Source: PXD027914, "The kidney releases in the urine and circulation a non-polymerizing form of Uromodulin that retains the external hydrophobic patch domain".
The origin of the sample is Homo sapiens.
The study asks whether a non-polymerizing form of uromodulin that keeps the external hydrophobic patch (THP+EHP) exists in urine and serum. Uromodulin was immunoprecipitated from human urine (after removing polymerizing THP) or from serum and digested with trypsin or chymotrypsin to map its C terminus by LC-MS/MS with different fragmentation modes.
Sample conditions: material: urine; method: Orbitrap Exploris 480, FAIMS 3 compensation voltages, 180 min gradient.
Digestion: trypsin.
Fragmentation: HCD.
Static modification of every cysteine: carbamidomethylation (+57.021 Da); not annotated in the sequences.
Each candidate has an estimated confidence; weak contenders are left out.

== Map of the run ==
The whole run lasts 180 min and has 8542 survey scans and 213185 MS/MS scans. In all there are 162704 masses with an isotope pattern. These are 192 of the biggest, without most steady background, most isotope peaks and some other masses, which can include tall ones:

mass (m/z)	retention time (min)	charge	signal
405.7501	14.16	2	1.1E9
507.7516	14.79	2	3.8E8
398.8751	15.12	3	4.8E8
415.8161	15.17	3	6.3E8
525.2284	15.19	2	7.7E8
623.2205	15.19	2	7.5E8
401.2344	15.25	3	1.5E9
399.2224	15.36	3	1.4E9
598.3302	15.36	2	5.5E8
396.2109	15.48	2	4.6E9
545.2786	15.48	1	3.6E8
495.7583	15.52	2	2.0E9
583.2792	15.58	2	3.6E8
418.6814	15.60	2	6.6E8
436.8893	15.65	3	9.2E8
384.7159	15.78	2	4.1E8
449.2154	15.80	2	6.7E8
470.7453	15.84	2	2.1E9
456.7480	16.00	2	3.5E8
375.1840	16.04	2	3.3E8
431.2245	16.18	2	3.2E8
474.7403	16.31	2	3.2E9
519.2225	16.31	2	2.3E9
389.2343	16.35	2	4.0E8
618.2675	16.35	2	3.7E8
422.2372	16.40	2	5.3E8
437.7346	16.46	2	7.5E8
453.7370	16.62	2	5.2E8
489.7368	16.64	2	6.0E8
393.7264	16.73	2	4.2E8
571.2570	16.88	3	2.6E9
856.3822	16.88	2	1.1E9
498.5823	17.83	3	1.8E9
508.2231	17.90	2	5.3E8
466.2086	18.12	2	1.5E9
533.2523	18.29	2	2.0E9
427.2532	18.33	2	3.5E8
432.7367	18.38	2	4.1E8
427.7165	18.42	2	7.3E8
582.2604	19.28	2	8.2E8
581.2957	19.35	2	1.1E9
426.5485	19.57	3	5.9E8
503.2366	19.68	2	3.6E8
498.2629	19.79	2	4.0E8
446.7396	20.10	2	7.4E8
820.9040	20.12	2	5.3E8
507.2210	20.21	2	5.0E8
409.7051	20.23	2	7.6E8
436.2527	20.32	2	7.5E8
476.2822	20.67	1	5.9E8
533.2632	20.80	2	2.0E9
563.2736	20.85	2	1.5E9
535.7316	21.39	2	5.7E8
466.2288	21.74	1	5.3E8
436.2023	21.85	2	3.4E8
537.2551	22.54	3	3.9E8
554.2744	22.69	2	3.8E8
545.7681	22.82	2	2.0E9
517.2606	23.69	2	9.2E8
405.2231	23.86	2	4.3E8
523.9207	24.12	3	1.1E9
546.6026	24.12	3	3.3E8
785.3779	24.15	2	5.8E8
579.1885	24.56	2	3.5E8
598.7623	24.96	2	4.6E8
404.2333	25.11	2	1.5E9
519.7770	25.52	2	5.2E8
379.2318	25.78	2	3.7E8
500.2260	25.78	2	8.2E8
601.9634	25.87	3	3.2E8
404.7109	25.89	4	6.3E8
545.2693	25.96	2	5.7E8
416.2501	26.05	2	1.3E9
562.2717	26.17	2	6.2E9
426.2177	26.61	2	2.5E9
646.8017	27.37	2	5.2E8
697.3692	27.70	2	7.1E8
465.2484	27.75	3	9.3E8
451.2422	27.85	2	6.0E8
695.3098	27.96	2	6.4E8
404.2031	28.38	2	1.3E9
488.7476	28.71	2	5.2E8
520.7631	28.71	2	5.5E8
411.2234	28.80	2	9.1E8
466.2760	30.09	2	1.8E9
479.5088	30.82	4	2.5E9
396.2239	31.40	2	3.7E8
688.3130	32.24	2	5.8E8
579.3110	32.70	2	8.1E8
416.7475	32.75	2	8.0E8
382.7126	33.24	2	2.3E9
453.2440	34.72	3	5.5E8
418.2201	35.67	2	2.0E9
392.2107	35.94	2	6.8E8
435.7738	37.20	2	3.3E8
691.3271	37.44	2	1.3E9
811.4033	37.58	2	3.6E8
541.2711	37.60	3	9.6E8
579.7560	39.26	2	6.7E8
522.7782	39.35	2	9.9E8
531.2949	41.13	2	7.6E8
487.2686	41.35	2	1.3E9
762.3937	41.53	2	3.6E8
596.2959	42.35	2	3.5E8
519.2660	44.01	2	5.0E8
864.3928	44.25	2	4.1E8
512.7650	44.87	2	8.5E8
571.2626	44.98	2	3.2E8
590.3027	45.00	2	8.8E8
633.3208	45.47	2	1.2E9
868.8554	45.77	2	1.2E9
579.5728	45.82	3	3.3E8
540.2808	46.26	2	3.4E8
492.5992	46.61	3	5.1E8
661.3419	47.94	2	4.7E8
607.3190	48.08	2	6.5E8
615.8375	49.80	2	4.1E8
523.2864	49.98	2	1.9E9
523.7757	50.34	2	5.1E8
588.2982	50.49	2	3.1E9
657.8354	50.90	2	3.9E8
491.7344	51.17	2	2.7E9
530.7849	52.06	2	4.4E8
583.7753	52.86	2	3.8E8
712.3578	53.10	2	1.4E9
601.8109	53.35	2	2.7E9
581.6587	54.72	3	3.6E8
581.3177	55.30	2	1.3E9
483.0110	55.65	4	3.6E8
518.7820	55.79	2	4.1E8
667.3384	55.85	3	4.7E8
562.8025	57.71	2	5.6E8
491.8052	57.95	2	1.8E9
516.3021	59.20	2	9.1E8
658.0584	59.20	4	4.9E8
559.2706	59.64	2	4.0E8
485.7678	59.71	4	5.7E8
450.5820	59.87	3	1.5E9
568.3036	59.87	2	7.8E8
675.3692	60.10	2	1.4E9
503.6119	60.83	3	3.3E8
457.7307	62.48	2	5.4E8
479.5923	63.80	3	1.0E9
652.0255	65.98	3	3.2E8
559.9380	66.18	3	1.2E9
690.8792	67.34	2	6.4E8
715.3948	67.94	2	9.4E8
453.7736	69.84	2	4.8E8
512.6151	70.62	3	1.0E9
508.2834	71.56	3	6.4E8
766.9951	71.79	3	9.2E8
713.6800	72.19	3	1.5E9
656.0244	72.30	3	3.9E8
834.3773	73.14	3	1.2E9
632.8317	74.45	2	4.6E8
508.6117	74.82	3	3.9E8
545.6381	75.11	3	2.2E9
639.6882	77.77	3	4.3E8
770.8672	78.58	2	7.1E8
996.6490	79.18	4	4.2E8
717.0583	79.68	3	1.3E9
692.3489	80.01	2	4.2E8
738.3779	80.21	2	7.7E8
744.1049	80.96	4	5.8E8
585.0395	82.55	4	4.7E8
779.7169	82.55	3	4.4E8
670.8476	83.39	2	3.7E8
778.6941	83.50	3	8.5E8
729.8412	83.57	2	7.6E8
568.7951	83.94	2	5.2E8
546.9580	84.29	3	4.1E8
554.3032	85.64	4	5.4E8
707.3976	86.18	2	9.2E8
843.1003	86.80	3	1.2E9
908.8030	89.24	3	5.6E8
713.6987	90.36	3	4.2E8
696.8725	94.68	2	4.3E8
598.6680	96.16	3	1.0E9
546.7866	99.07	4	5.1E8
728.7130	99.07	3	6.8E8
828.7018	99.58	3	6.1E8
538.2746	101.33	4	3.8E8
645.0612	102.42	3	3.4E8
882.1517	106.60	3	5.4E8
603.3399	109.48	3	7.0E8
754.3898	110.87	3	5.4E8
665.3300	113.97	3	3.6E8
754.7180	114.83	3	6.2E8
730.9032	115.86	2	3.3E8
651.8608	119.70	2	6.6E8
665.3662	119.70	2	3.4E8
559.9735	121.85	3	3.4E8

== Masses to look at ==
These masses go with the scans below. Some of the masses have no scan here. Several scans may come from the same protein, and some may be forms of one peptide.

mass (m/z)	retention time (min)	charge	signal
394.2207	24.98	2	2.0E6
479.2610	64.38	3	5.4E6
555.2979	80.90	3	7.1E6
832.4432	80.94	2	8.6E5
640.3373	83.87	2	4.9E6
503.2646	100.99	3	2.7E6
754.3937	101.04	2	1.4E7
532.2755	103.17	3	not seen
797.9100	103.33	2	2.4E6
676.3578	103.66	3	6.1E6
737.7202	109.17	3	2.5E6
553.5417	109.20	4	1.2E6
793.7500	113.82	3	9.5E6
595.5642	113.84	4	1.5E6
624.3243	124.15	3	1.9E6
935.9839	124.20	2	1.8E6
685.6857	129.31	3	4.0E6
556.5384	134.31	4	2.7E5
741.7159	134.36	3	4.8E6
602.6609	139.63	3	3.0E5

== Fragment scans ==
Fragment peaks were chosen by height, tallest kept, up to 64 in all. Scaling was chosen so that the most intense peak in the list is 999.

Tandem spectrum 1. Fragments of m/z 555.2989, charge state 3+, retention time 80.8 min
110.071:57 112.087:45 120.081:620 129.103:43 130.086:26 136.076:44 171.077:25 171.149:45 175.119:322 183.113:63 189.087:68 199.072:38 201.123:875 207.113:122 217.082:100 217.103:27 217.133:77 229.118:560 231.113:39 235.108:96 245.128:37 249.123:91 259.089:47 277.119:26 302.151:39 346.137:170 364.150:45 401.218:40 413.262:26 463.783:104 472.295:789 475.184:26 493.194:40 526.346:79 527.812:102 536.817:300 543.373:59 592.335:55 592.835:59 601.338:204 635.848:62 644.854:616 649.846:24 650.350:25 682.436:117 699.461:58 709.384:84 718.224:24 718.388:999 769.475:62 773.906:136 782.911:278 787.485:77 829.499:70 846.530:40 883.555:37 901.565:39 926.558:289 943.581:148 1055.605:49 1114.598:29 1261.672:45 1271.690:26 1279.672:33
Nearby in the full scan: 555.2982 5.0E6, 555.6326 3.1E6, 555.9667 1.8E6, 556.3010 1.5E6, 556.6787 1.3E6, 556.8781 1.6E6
Ion assignments:
ion	m/z
y1 +R	175.119
y4 +IVR	543.373
y6 +GV	699.461
y7 +F	846.530
y8 +P	943.581
y8++	472.295
y9++ +E	536.817
y10++ +E	601.338
y11++ +S	644.854
y12++ +F	718.388
y13++ +E	782.911
b2 +VE	229.118
y3-NH3	413.262
y4-NH3	526.346
y6-NH3	682.436
y7-NH3	829.499
y8-NH3	926.558
y8-NH3++	463.783
y9-NH3	1055.605
y9-H2O++	527.812
y10-H2O++	592.335
y11-H2O++	635.848
y12-H2O++	709.384
y13-H2O++	773.906
a2	201.123
int SE-CO	189.087
int SE-H2O	199.072
int FS-CO	207.113
int SE	217.082
int PF-CO	217.133
int FS	235.108
int PF	245.128
int EF-CO	249.123
int EF	277.119
int PFG	302.151
int EFS-H2O	346.137
int EFS	364.150
int PFGV	401.218
int EFSE	493.194
imm(R-NH3)	112.087
imm(F)	120.081
y10-H2O++ iso1	592.835
Possible identities:
* VEFSEEPFGVIVRR - 0.99
Source protein: Lysosomal alpha-glucosidase (GAA, P10253)

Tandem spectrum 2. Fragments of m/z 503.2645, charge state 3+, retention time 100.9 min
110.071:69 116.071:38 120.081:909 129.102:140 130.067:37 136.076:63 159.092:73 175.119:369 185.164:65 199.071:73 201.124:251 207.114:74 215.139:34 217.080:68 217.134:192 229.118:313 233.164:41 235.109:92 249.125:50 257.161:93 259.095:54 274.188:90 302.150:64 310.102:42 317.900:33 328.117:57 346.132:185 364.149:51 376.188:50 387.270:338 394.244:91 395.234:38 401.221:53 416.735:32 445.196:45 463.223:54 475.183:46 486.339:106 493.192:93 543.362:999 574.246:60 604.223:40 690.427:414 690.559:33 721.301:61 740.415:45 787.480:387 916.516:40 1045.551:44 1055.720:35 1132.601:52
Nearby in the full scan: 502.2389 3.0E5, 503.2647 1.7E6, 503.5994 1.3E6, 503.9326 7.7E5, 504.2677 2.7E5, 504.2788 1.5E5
Against scan 1, this peptide measures about 156.10 Da lighter. Recurring here: that scan's b2 and y1. Shifted by that mass, divided by the ion's charge: scan 1's y4 to 387.270 (y3 here), y6 to 543.362 (y5 here), y7 to 690.427 (y6 here), y8 to 787.480 (y7 here), y8++ to 394.244 (y7++ here).
Ion assignments:
ion	m/z
y1 +R	175.119
y2 +V	274.188
y3 +I	387.270
y4 +V	486.339
y5 +G	543.362
y6 +F	690.427
y7 +P	787.480
y7++	394.244
y8 +E	916.516
y10 +SE	1132.601
b2 +VE	229.118
b3 +F	376.188
b4 +S	463.223
b6 +EE	721.301
y2-NH3	257.161
b5-H2O	574.246
a2	201.124
int SE-H2O	199.071
int FS-CO	207.114
int SE	217.080
int FS	235.109
int PFG	302.150
int EFS	364.149
int PFGV	401.221
int EFSE	493.192
imm(F)	120.081
Possible identities:
* VEFSEEPFGVIVR - 0.99
Source protein: Lysosomal alpha-glucosidase (GAA, P10253)

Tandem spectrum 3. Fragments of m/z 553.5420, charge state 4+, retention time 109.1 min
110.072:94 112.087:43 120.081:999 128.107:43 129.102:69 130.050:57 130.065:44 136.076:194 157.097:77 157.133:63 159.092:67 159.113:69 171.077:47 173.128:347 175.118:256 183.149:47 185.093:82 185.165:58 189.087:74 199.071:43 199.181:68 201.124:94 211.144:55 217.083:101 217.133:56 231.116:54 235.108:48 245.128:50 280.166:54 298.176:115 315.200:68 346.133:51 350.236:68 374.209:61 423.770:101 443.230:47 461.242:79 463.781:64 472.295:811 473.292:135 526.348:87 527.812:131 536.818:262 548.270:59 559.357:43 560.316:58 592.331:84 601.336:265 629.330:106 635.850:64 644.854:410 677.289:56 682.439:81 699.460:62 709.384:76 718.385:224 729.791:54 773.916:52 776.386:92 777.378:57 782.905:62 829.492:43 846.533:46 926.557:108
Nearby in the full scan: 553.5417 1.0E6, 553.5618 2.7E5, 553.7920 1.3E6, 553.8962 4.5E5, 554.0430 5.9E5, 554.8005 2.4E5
Relative to scan 1, this peptide measures about 547.26 Da heavier. The peaks in common include that scan's y6, y7, y8++, y9++, y10++, y11++, y12++ and y13++. Shifted by that mass: scan 1's b2 to 776.386 (b7 here).
Ion assignments:
ion	m/z
y1 +R	175.118
y6	699.460
y6++	350.236
y7 +F	846.533
y7++	423.770
y8++ +P	472.295
y8+++	315.200
y9++ +E	536.818
y10++ +E	601.336
y11++ +S	644.854
y12++ +F	718.385
y13++ +E	782.905
b2 +SP	185.093
b3 +L	298.176
b4 +Y	461.242
b5 +S	548.270
b7 +VE	776.386
y4-NH3	526.348
y6-NH3	682.439
y7-NH3	829.492
y8-NH3	926.557
y8-NH3++	463.781
y9-H2O++	527.812
y10-H2O++	592.331
y11-H2O++	635.850
y12-H2O++	709.384
y13-H2O++	773.916
b3-H2O	280.166
b4-H2O	443.230
b6-H2O	629.330
a2	157.097
int PL-CO	183.149
int SE-CO	189.087
int SE-H2O	199.071
int PL	211.144
int SE	217.083
int PF-CO	217.133
int FS	235.108
int PF	245.128
int PLY	374.209
imm(R-NH3)	112.087
imm(F)	120.081
imm(Y)	136.076
Possible identities:
* SPLYSVEFSEEPFGVIVRR - 0.99
Source protein: Lysosomal alpha-glucosidase (GAA, P10253)

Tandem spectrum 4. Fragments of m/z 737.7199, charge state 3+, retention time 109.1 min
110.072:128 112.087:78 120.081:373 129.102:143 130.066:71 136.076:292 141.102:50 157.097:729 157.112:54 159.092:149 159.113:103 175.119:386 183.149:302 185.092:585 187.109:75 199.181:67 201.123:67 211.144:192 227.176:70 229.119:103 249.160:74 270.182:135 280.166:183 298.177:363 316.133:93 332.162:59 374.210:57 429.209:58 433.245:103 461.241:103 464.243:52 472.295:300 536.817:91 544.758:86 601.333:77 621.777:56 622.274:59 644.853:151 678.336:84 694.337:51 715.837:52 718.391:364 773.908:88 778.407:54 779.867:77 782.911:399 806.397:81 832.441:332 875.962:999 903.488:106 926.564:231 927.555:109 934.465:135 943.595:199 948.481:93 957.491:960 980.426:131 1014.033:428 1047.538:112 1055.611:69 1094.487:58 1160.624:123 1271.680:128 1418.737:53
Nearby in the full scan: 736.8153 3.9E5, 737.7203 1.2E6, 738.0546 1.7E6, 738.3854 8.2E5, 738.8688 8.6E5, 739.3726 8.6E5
Same neutral mass as scan 3, in a different charge state and at about the same time. Recurring here: scan 3's b4, y1, y8++, y9++, y10++, y11++, y12++ and y13++.
Ion assignments:
ion	m/z
y1 +R	175.119
y8++	472.295
y9++ +E	536.817
y10++ +E	601.333
y11++ +S	644.853
y12++ +F	718.391
y13++ +E	782.911
y14++ +V	832.441
y15++ +S	875.962
y16++ +Y	957.491
y17++ +L	1014.033
b2 +SP	185.092
b3 +L	298.177
b4 +Y	461.241
y8-NH3	926.564
y11-NH3	1271.680
y12-NH3	1418.737
y13-H2O++	773.908
y16-H2O++	948.481
b3-H2O	280.166
a2	157.097
a3	270.182
a4	433.245
int SV-CO	159.113
int PL-CO	183.149
int SV	187.109
int VE-CO	201.123
int PL	211.144
int VE	229.119
int PLY	374.210
imm(R-NH3)	112.087
imm(F)	120.081
imm(Y)	136.076
Possible identities:
* SPLYSVEFSEEPFGVIVRR - 0.99
Source protein: Lysosomal alpha-glucosidase (GAA, P10253)

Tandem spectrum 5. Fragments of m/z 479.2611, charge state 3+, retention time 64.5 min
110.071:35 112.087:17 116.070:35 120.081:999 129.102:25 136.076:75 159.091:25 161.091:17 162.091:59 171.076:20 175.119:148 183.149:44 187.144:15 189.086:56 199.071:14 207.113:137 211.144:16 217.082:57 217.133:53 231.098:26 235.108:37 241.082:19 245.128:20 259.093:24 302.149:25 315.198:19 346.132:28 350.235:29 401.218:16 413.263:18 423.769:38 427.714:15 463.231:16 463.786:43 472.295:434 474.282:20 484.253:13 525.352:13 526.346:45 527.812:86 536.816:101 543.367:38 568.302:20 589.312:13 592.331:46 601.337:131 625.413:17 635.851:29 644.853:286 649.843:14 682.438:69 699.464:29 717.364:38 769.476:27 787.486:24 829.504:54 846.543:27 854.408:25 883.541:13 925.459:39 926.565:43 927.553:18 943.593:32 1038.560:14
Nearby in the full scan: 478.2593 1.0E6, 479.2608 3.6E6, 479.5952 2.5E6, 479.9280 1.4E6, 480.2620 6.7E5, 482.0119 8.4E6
Against scan 1, this peptide measures about 228.11 Da lighter. Shared peaks include scan 1's y1, y4, y6, y8++, y9++, y10++ and y11++.
Ion assignments:
ion	m/z
y1 +R	175.119
y4 +IVR	543.367
y6 +GV	699.464
y6++	350.235
y7++ +F	423.769
y8++ +P	472.295
y9++ +E	536.816
y10++ +E	601.337
y11++ +S	644.853
b2 +FS	235.108
y3-NH3	413.263
y4-NH3	526.346
y5-NH3	625.413
y6-NH3	682.438
y7-NH3	829.504
y8-NH3	926.565
y8-NH3++	463.786
y9-H2O++	527.812
y10-H2O++	592.331
y11-H2O++	635.851
a2	207.113
int SE-CO	189.086
int SE-H2O	199.071
int SE	217.082
int PF-CO	217.133
int EE-CO	231.098
int EE-H2O	241.082
int PF	245.128
int EE	259.093
int PFG	302.149
int PFGV	401.218
imm(R-NH3)	112.087
imm(F)	120.081
Possible identities:
* FSEEPFGVIVRR - 0.99
Source protein: Lysosomal alpha-glucosidase (GAA, P10253)

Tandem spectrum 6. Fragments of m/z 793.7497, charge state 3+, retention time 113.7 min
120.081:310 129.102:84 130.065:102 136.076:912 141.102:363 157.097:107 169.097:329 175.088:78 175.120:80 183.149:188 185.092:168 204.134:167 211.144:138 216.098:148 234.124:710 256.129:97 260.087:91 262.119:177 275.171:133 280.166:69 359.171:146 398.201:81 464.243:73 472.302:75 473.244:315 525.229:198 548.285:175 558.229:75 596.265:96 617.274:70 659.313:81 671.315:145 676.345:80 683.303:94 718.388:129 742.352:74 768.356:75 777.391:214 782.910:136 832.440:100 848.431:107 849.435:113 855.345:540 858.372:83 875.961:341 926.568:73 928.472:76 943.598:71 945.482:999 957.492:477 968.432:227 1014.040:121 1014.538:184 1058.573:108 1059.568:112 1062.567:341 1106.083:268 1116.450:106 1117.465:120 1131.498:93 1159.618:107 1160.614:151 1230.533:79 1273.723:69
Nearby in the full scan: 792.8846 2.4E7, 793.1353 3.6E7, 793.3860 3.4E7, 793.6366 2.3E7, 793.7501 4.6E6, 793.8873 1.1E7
Relative to scan 3, the neutral mass is about 168.09 Da heavier. The peaks in common include that scan's y1, y8++, y12++ and y13++.
Ion assignments:
ion	m/z
y1 +R	175.120
y8	943.598
y8++	472.302
y12++	718.388
y13++ +E	782.910
y14++ +V	832.440
y15++ +S	875.961
y16++ +Y	957.492
y17++ +L	1014.040
y18++ +P	1062.567
y19++ +S	1106.083
b2 +AP	169.097
b3 +S	256.129
y8-NH3	926.568
a2	141.102
imm(F)	120.081
imm(Y)	136.076
y17++ iso1	1014.538
Possible identities:
* APSPLYSVEFSEEPFGVIVRR - 0.99
Source protein: Lysosomal alpha-glucosidase (GAA, P10253)
Probable second peptide in the scan: NFPPSQDASGDLYTTSSQLTLPATQCLAGK (4+), giving y2 204.134, b2 262.119, y3 275.171, b3 359.171, y5 548.285, b6 671.315, y6 676.345, y7 777.391, y8 848.431, y9 945.482, y10 1058.573, y11 1159.618

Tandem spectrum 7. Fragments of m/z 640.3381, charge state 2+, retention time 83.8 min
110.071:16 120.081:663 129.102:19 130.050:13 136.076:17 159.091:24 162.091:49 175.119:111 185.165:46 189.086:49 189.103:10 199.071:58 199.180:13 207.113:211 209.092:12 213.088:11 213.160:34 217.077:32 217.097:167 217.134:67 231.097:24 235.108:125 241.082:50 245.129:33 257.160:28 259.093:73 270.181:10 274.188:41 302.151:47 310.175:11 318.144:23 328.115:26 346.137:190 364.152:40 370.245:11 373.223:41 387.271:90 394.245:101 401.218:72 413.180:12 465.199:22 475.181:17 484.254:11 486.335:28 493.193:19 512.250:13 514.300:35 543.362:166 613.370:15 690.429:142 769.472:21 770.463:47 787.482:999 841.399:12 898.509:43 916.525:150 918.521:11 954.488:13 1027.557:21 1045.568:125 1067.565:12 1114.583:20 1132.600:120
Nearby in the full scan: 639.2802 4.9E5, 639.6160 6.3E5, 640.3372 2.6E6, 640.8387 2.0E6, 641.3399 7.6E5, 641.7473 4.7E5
Compared with scan 5, the neutral mass is about 156.10 Da lighter. Recurring here: scan 5's b2 and y1. Moved by the same mass, divided by the ion's charge: that scan's y4 to 387.271 (y3 here), y6 to 543.362 (y5 here), y8++ to 394.245 (y7++ here).
Ion assignments:
ion	m/z
y1 +R	175.119
y2 +V	274.188
y3 +I	387.271
y4 +V	486.335
y5 +G	543.362
y6 +F	690.429
y7 +P	787.482
y7++	394.245
y8 +E	916.525
y9 +E	1045.568
y10 +S	1132.600
b2 +FS	235.108
b3 +E	364.152
b4 +E	493.193
y2-NH3	257.160
y3-NH3	370.245
y7-NH3	770.463
y8-H2O	898.509
y9-H2O	1027.557
y10-H2O	1114.583
b2-H2O	217.097
b3-H2O	346.137
b4-H2O	475.181
a2	207.113
a4	465.199
int VI-CO	185.165
int VI	213.160
int PF-CO	217.134
int EE-CO	231.097
int EE-H2O	241.082
int PF	245.129
int EE	259.093
int GVI	270.181
int PFG	302.151
int PFGV	401.218
int PFGVI	514.300
int PFGVIV	613.370
imm(F)	120.081
Possible identities:
* FSEEPFGVIVR - 0.99
Source protein: Lysosomal alpha-glucosidase (GAA, P10253)

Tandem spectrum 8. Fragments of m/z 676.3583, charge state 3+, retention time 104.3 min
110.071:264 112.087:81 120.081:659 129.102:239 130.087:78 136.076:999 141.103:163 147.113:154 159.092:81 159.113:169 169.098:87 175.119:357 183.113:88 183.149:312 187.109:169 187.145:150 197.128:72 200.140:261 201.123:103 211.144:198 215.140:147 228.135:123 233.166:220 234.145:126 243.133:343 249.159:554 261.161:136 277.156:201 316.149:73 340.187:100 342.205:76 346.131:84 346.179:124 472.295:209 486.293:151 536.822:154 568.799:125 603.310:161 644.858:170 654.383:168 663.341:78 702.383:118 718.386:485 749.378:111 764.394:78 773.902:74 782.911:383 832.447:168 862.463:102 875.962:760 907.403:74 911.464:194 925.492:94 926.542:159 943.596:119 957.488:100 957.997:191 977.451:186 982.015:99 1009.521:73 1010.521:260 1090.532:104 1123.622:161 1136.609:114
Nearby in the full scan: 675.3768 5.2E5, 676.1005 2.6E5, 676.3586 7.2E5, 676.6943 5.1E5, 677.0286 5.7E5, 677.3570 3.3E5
Compared with scan 4, this peptide measures about 184.08 Da lighter. The peaks in common include that scan's y8++, y9++, y11++, y12++, y13++, y14++, y15++ and y16++. Moved by the same mass: that scan's b4 to 277.156 (b2 here).
Ion assignments:
ion	m/z
y1 +R	175.119
y8	943.596
y8++	472.295
y9++ +E	536.822
y11++ +SE	644.858
y12++ +F	718.386
y13++ +E	782.911
y14++ +V	832.447
y15++ +S	875.962
y16++ +Y	957.488
b2 +LY	277.156
y8-NH3	926.542
y13-H2O++	773.902
b3-H2O	346.179
a2	249.159
int SV-CO	159.113
int SV-H2O	169.098
int SV	187.109
int SVE	316.149
imm(R-NH3)	112.087
imm(F)	120.081
imm(Y)	136.076
y16++ iso1	957.997
Possible identities:
* LYSVEFSEEPFGVIVRR - 0.99
Source protein: Lysosomal alpha-glucosidase (GAA, P10253)

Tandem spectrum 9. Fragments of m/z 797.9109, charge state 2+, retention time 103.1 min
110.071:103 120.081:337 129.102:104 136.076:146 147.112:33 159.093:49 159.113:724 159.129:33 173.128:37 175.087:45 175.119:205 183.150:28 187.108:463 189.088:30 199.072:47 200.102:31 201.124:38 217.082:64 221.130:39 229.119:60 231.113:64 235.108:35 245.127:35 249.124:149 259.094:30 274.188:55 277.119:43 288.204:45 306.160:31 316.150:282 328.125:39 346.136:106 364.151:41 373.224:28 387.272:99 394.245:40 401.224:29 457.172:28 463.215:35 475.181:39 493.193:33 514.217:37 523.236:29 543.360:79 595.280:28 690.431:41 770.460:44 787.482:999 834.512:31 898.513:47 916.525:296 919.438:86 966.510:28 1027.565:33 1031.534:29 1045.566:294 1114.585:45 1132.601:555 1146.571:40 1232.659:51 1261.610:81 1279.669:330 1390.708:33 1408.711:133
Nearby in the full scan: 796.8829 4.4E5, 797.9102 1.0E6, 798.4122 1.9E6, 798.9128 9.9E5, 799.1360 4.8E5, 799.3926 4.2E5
Against scan 2, this peptide measures about 87.04 Da heavier. Recurring here: that scan's y2, y3, y5, y6, y7, y7++, y8 and y10. Moved by the same mass: scan 2's b2 to 316.150 (b3 here), b3 to 463.215 (b4 here).
Ion assignments:
ion	m/z
y1 +R	175.119
y2 +V	274.188
y3 +I	387.272
y5 +GV	543.360
y6 +F	690.431
y7 +P	787.482
y7++	394.245
y8 +E	916.525
y9 +E	1045.566
y10 +S	1132.601
y11 +F	1279.669
y12 +E	1408.711
b2 +SV	187.108
b3 +E	316.150
b4 +F	463.215
y7-NH3	770.460
y8-H2O	898.513
y9-H2O	1027.565
y10-H2O	1114.585
y12-H2O	1390.708
a2	159.113
int SE-CO	189.088
int SE-H2O	199.072
int VE-CO	201.124
int SE	217.082
int VE	229.119
int FS	235.108
int PF	245.127
int EF-CO	249.124
int EE	259.094
int EF	277.119
int EFS	364.151
int EFSE	493.193
imm(F)	120.081
Possible identities:
* SVEFSEEPFGVIVR - 0.99
Source protein: Lysosomal alpha-glucosidase (GAA, P10253)

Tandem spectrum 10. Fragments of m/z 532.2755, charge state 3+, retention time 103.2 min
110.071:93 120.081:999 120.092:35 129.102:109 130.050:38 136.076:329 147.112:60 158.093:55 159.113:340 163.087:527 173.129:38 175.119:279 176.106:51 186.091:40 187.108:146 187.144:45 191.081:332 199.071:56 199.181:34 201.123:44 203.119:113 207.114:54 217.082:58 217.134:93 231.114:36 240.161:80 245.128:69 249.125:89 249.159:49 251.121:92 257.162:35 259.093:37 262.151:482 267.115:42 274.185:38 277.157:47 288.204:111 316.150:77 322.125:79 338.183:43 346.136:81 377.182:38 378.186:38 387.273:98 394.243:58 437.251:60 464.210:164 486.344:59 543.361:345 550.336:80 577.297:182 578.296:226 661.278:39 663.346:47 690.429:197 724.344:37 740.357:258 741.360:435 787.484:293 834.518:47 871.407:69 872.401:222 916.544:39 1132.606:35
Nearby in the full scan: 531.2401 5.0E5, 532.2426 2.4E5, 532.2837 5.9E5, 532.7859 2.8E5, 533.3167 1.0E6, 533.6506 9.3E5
Same neutral mass as scan 9, in a different charge state and at about the same time. Shared peaks include that scan's y1, y2, y3, y5, y6, y7, y7++ and y10.
Ion assignments:
ion	m/z
y1 +R	175.119
y2 +V	274.185
y3 +I	387.273
y4 +V	486.344
y5 +G	543.361
y6 +F	690.429
y7 +P	787.484
y7++	394.243
y10 +SEE	1132.606
b2 +SV	187.108
b3 +E	316.150
y1-NH3	158.093
y2-NH3	257.162
b6-H2O	661.278
a2	159.113
imm(F)	120.081
Possible identities:
* SVEFSEEPFGVIVR - 0.99
Source protein: Lysosomal alpha-glucosidase (GAA, P10253)

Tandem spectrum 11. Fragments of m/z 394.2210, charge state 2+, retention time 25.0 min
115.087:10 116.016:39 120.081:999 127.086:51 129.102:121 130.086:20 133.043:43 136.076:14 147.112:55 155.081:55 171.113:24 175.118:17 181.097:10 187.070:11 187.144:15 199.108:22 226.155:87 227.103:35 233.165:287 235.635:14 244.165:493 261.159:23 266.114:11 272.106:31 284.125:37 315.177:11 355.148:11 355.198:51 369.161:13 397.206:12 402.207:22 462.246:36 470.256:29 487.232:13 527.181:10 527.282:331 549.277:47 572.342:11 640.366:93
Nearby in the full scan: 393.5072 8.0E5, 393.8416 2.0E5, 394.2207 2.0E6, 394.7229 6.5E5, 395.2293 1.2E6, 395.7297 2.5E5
Ion assignments:
ion	m/z
y1 +K	147.112
y2 +P	244.165
y4 +PE	470.256
y4++	235.635
y5 +G	527.282
y6 +L	640.366
b2 +FL	261.159
y1-H2O	129.102
y1-NH3	130.086
y2-H2O	226.155
y3-H2O	355.198
a2	233.165
int GP-CO	127.086
int GP	155.081
int LG	171.113
int PE-CO	199.108
int PE	227.103
int GPE-H2O	266.114
int GPE	284.125
int LGPE	397.206
imm(F)	120.081
Possible identities:
* FLGPEPK - 0.98
Source protein: Lysosomal alpha-glucosidase (GAA, P10253)

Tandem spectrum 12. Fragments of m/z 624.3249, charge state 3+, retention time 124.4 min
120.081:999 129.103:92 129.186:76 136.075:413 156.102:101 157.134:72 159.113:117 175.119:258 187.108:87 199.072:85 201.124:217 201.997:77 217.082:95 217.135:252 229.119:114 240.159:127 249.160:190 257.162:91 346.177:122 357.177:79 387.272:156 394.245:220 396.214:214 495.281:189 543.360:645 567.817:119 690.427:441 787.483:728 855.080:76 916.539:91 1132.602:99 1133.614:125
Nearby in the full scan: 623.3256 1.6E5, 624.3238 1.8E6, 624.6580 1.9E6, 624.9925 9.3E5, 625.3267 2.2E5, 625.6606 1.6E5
Compared with scan 8, the neutral mass is about 156.10 Da lighter. The peaks in common include that scan's y1. Shifted by that mass, divided by the ion's charge: that scan's y8 to 787.483 (y7 here), y8++ to 394.245 (y7++ here).
Ion assignments:
ion	m/z
y1 +R	175.119
y3 +IV	387.272
y5 +GV	543.360
y6 +F	690.427
y7 +P	787.483
y7++	394.245
y10 +SEE	1132.602
y2-NH3	257.162
b3-H2O	346.177
a2	249.160
int SV-CO	159.113
int SV	187.108
int SE-H2O	199.072
int VE-CO	201.124
int SE	217.082
int VE	229.119
imm(F)	120.081
imm(Y)	136.075
y10 iso1	1133.614
Possible identities:
* LYSVEFSEEPFGVIVR - 0.90
Source protein: Lysosomal alpha-glucosidase (GAA, P10253)

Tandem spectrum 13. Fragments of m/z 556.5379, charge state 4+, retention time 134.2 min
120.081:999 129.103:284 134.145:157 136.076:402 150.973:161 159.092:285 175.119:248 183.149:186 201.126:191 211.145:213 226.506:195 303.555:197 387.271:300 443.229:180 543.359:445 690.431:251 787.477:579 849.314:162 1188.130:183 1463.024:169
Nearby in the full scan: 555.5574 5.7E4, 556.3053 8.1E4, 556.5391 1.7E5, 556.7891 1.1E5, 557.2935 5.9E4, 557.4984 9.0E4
Relative to scan 12, this peptide measures about 352.17 Da heavier. Recurring here: scan 12's y1, y3, y5, y6 and y7.
Ion assignments:
ion	m/z
y1 +R	175.119
y3 +IV	387.271
y5 +GV	543.359
y6 +F	690.431
y7 +P	787.477
int PL-CO	183.149
int PL	211.145
imm(F)	120.081
imm(Y)	136.076
Possible identities:
* APSPLYSVEFSEEPFGVIVR - 0.90
Source protein: Lysosomal alpha-glucosidase (GAA, P10253)

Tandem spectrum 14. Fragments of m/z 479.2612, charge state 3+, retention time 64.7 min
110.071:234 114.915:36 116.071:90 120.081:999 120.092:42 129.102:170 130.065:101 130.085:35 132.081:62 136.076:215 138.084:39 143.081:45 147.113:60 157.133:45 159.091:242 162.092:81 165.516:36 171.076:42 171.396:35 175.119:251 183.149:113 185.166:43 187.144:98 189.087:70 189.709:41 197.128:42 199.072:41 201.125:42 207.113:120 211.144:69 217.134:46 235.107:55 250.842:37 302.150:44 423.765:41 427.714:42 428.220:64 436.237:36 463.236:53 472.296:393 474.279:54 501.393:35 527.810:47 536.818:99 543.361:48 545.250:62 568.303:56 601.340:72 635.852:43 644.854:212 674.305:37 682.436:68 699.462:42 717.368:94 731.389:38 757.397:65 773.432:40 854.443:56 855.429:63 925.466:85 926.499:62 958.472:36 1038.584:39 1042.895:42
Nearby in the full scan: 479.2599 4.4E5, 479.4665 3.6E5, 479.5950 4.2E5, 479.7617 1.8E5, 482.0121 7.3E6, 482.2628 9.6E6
The same precursor as scan 5 and at about the same time. Recurring here: that scan's b2, y1, y6, y7++, y8++, y9++, y10++ and y11++.
Ion assignments:
ion	m/z
y1 +R	175.119
y6	699.462
y7++ +F	423.765
y8++ +P	472.296
y9++ +E	536.818
y10++ +E	601.340
y11++ +S	644.854
b2 +FS	235.107
y6-NH3	682.436
y9-H2O++	527.810
y11-H2O++	635.852
a2	207.113
int PFG	302.150
imm(F)	120.081
Possible identities:
* FSEEPFGVIVRR - 0.99
Source protein: Lysosomal alpha-glucosidase (GAA, P10253)

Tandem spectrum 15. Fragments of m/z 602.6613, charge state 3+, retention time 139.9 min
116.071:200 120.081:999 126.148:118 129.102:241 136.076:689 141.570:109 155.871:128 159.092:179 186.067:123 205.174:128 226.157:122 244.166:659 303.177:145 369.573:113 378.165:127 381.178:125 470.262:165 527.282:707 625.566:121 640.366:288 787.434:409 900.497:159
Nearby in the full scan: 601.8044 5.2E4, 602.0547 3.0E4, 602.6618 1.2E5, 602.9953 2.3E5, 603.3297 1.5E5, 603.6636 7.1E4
Compared with scan 11, the neutral mass is about 1018.53 Da heavier. Recurring here: scan 11's y2, y4, y5 and y6.
Ion assignments:
ion	m/z
y2 +PK	244.166
y4 +PE	470.262
y5 +G	527.282
y6 +L	640.366
y7 +F	787.434
y1-H2O	129.102
y2-H2O	226.157
int DVY	378.165
int GPEP	381.178
imm(F)	120.081
imm(Y)	136.076
Possible identities:
* STGGILDVYIFLGPEPK - 0.90
Source protein: Lysosomal alpha-glucosidase (GAA, P10253)

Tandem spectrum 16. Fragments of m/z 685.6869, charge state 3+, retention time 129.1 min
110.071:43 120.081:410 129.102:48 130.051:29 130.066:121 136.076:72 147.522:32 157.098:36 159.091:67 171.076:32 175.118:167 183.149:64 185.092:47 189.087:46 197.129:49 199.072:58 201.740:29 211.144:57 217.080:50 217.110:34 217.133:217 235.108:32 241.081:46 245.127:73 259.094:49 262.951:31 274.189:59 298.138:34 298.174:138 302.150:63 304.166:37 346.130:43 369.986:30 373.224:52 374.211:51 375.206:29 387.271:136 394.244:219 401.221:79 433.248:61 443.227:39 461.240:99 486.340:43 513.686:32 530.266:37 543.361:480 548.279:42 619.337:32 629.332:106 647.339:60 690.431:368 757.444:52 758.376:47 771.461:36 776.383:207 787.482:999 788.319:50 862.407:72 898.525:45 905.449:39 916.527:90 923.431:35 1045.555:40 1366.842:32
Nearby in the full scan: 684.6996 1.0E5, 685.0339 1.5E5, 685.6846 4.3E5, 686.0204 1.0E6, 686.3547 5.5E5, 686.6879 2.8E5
Compared with scan 4, this peptide measures about 156.10 Da lighter. The peaks in common include that scan's b2, b3, b4 and y1. Moved by the same mass, divided by the ion's charge: scan 4's y8++ to 394.244 (y7++ here).
Ion assignments:
ion	m/z
y1 +R	175.118
y2 +V	274.189
y3 +I	387.271
y4 +V	486.340
y5 +G	543.361
y6 +F	690.431
y7 +P	787.482
y7++	394.244
y8 +E	916.527
y9 +E	1045.555
b2 +SP	185.092
b3 +L	298.174
b4 +Y	461.240
b5 +S	548.279
b6 +V	647.339
b7 +E	776.383
y8-H2O	898.525
b4-H2O	443.227
b5-H2O	530.266
b6-H2O	629.332
b7-H2O	758.376
b8-H2O	905.449
a2	157.098
a4	433.248
int PL-CO	183.149
int SE-CO	189.087
int SE-H2O	199.072
int PL	211.144
int SE	217.080
int PF-CO	217.133
int FS	235.108
int EE-H2O	241.081
int PF	245.127
int EE	259.094
int PFG	302.150
int FGV	304.166
int PFGV	401.221
imm(F)	120.081
imm(Y)	136.076
Possible identities:
* SPLYSVEFSEEPFGVIVR - 0.99
Source protein: Lysosomal alpha-glucosidase (GAA, P10253)

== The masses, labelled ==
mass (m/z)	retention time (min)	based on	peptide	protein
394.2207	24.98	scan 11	FLGPEPK	GAA
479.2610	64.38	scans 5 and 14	FSEEPFGVIVRR	GAA
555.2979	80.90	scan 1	VEFSEEPFGVIVRR	GAA
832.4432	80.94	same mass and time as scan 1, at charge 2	VEFSEEPFGVIVRR	GAA
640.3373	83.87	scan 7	FSEEPFGVIVR	GAA
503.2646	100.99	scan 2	VEFSEEPFGVIVR	GAA
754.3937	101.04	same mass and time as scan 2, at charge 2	VEFSEEPFGVIVR	GAA
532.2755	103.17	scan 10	SVEFSEEPFGVIVR	GAA
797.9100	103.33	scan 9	SVEFSEEPFGVIVR	GAA
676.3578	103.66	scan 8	LYSVEFSEEPFGVIVRR	GAA
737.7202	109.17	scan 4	SPLYSVEFSEEPFGVIVRR	GAA
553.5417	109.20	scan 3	SPLYSVEFSEEPFGVIVRR	GAA
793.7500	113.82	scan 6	APSPLYSVEFSEEPFGVIVRR	GAA
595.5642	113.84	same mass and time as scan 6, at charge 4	APSPLYSVEFSEEPFGVIVRR	GAA
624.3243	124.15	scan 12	LYSVEFSEEPFGVIVR	GAA
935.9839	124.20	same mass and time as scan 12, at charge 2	LYSVEFSEEPFGVIVR	GAA
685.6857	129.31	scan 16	SPLYSVEFSEEPFGVIVR	GAA
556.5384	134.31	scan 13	APSPLYSVEFSEEPFGVIVR	GAA
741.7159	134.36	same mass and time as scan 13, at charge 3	APSPLYSVEFSEEPFGVIVR	GAA
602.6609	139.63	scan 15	STGGILDVYIFLGPEPK	GAA

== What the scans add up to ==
- Scans 1, 2, 3, 4, 5, 6, 7, 8, 9, 10, 11, 12, 13, 14, 15 and 16: 13 peptides of Lysosomal alpha-glucosidase (GAA, P10253). These scans cover residues 204-224 and 332-348 of its 952 residues.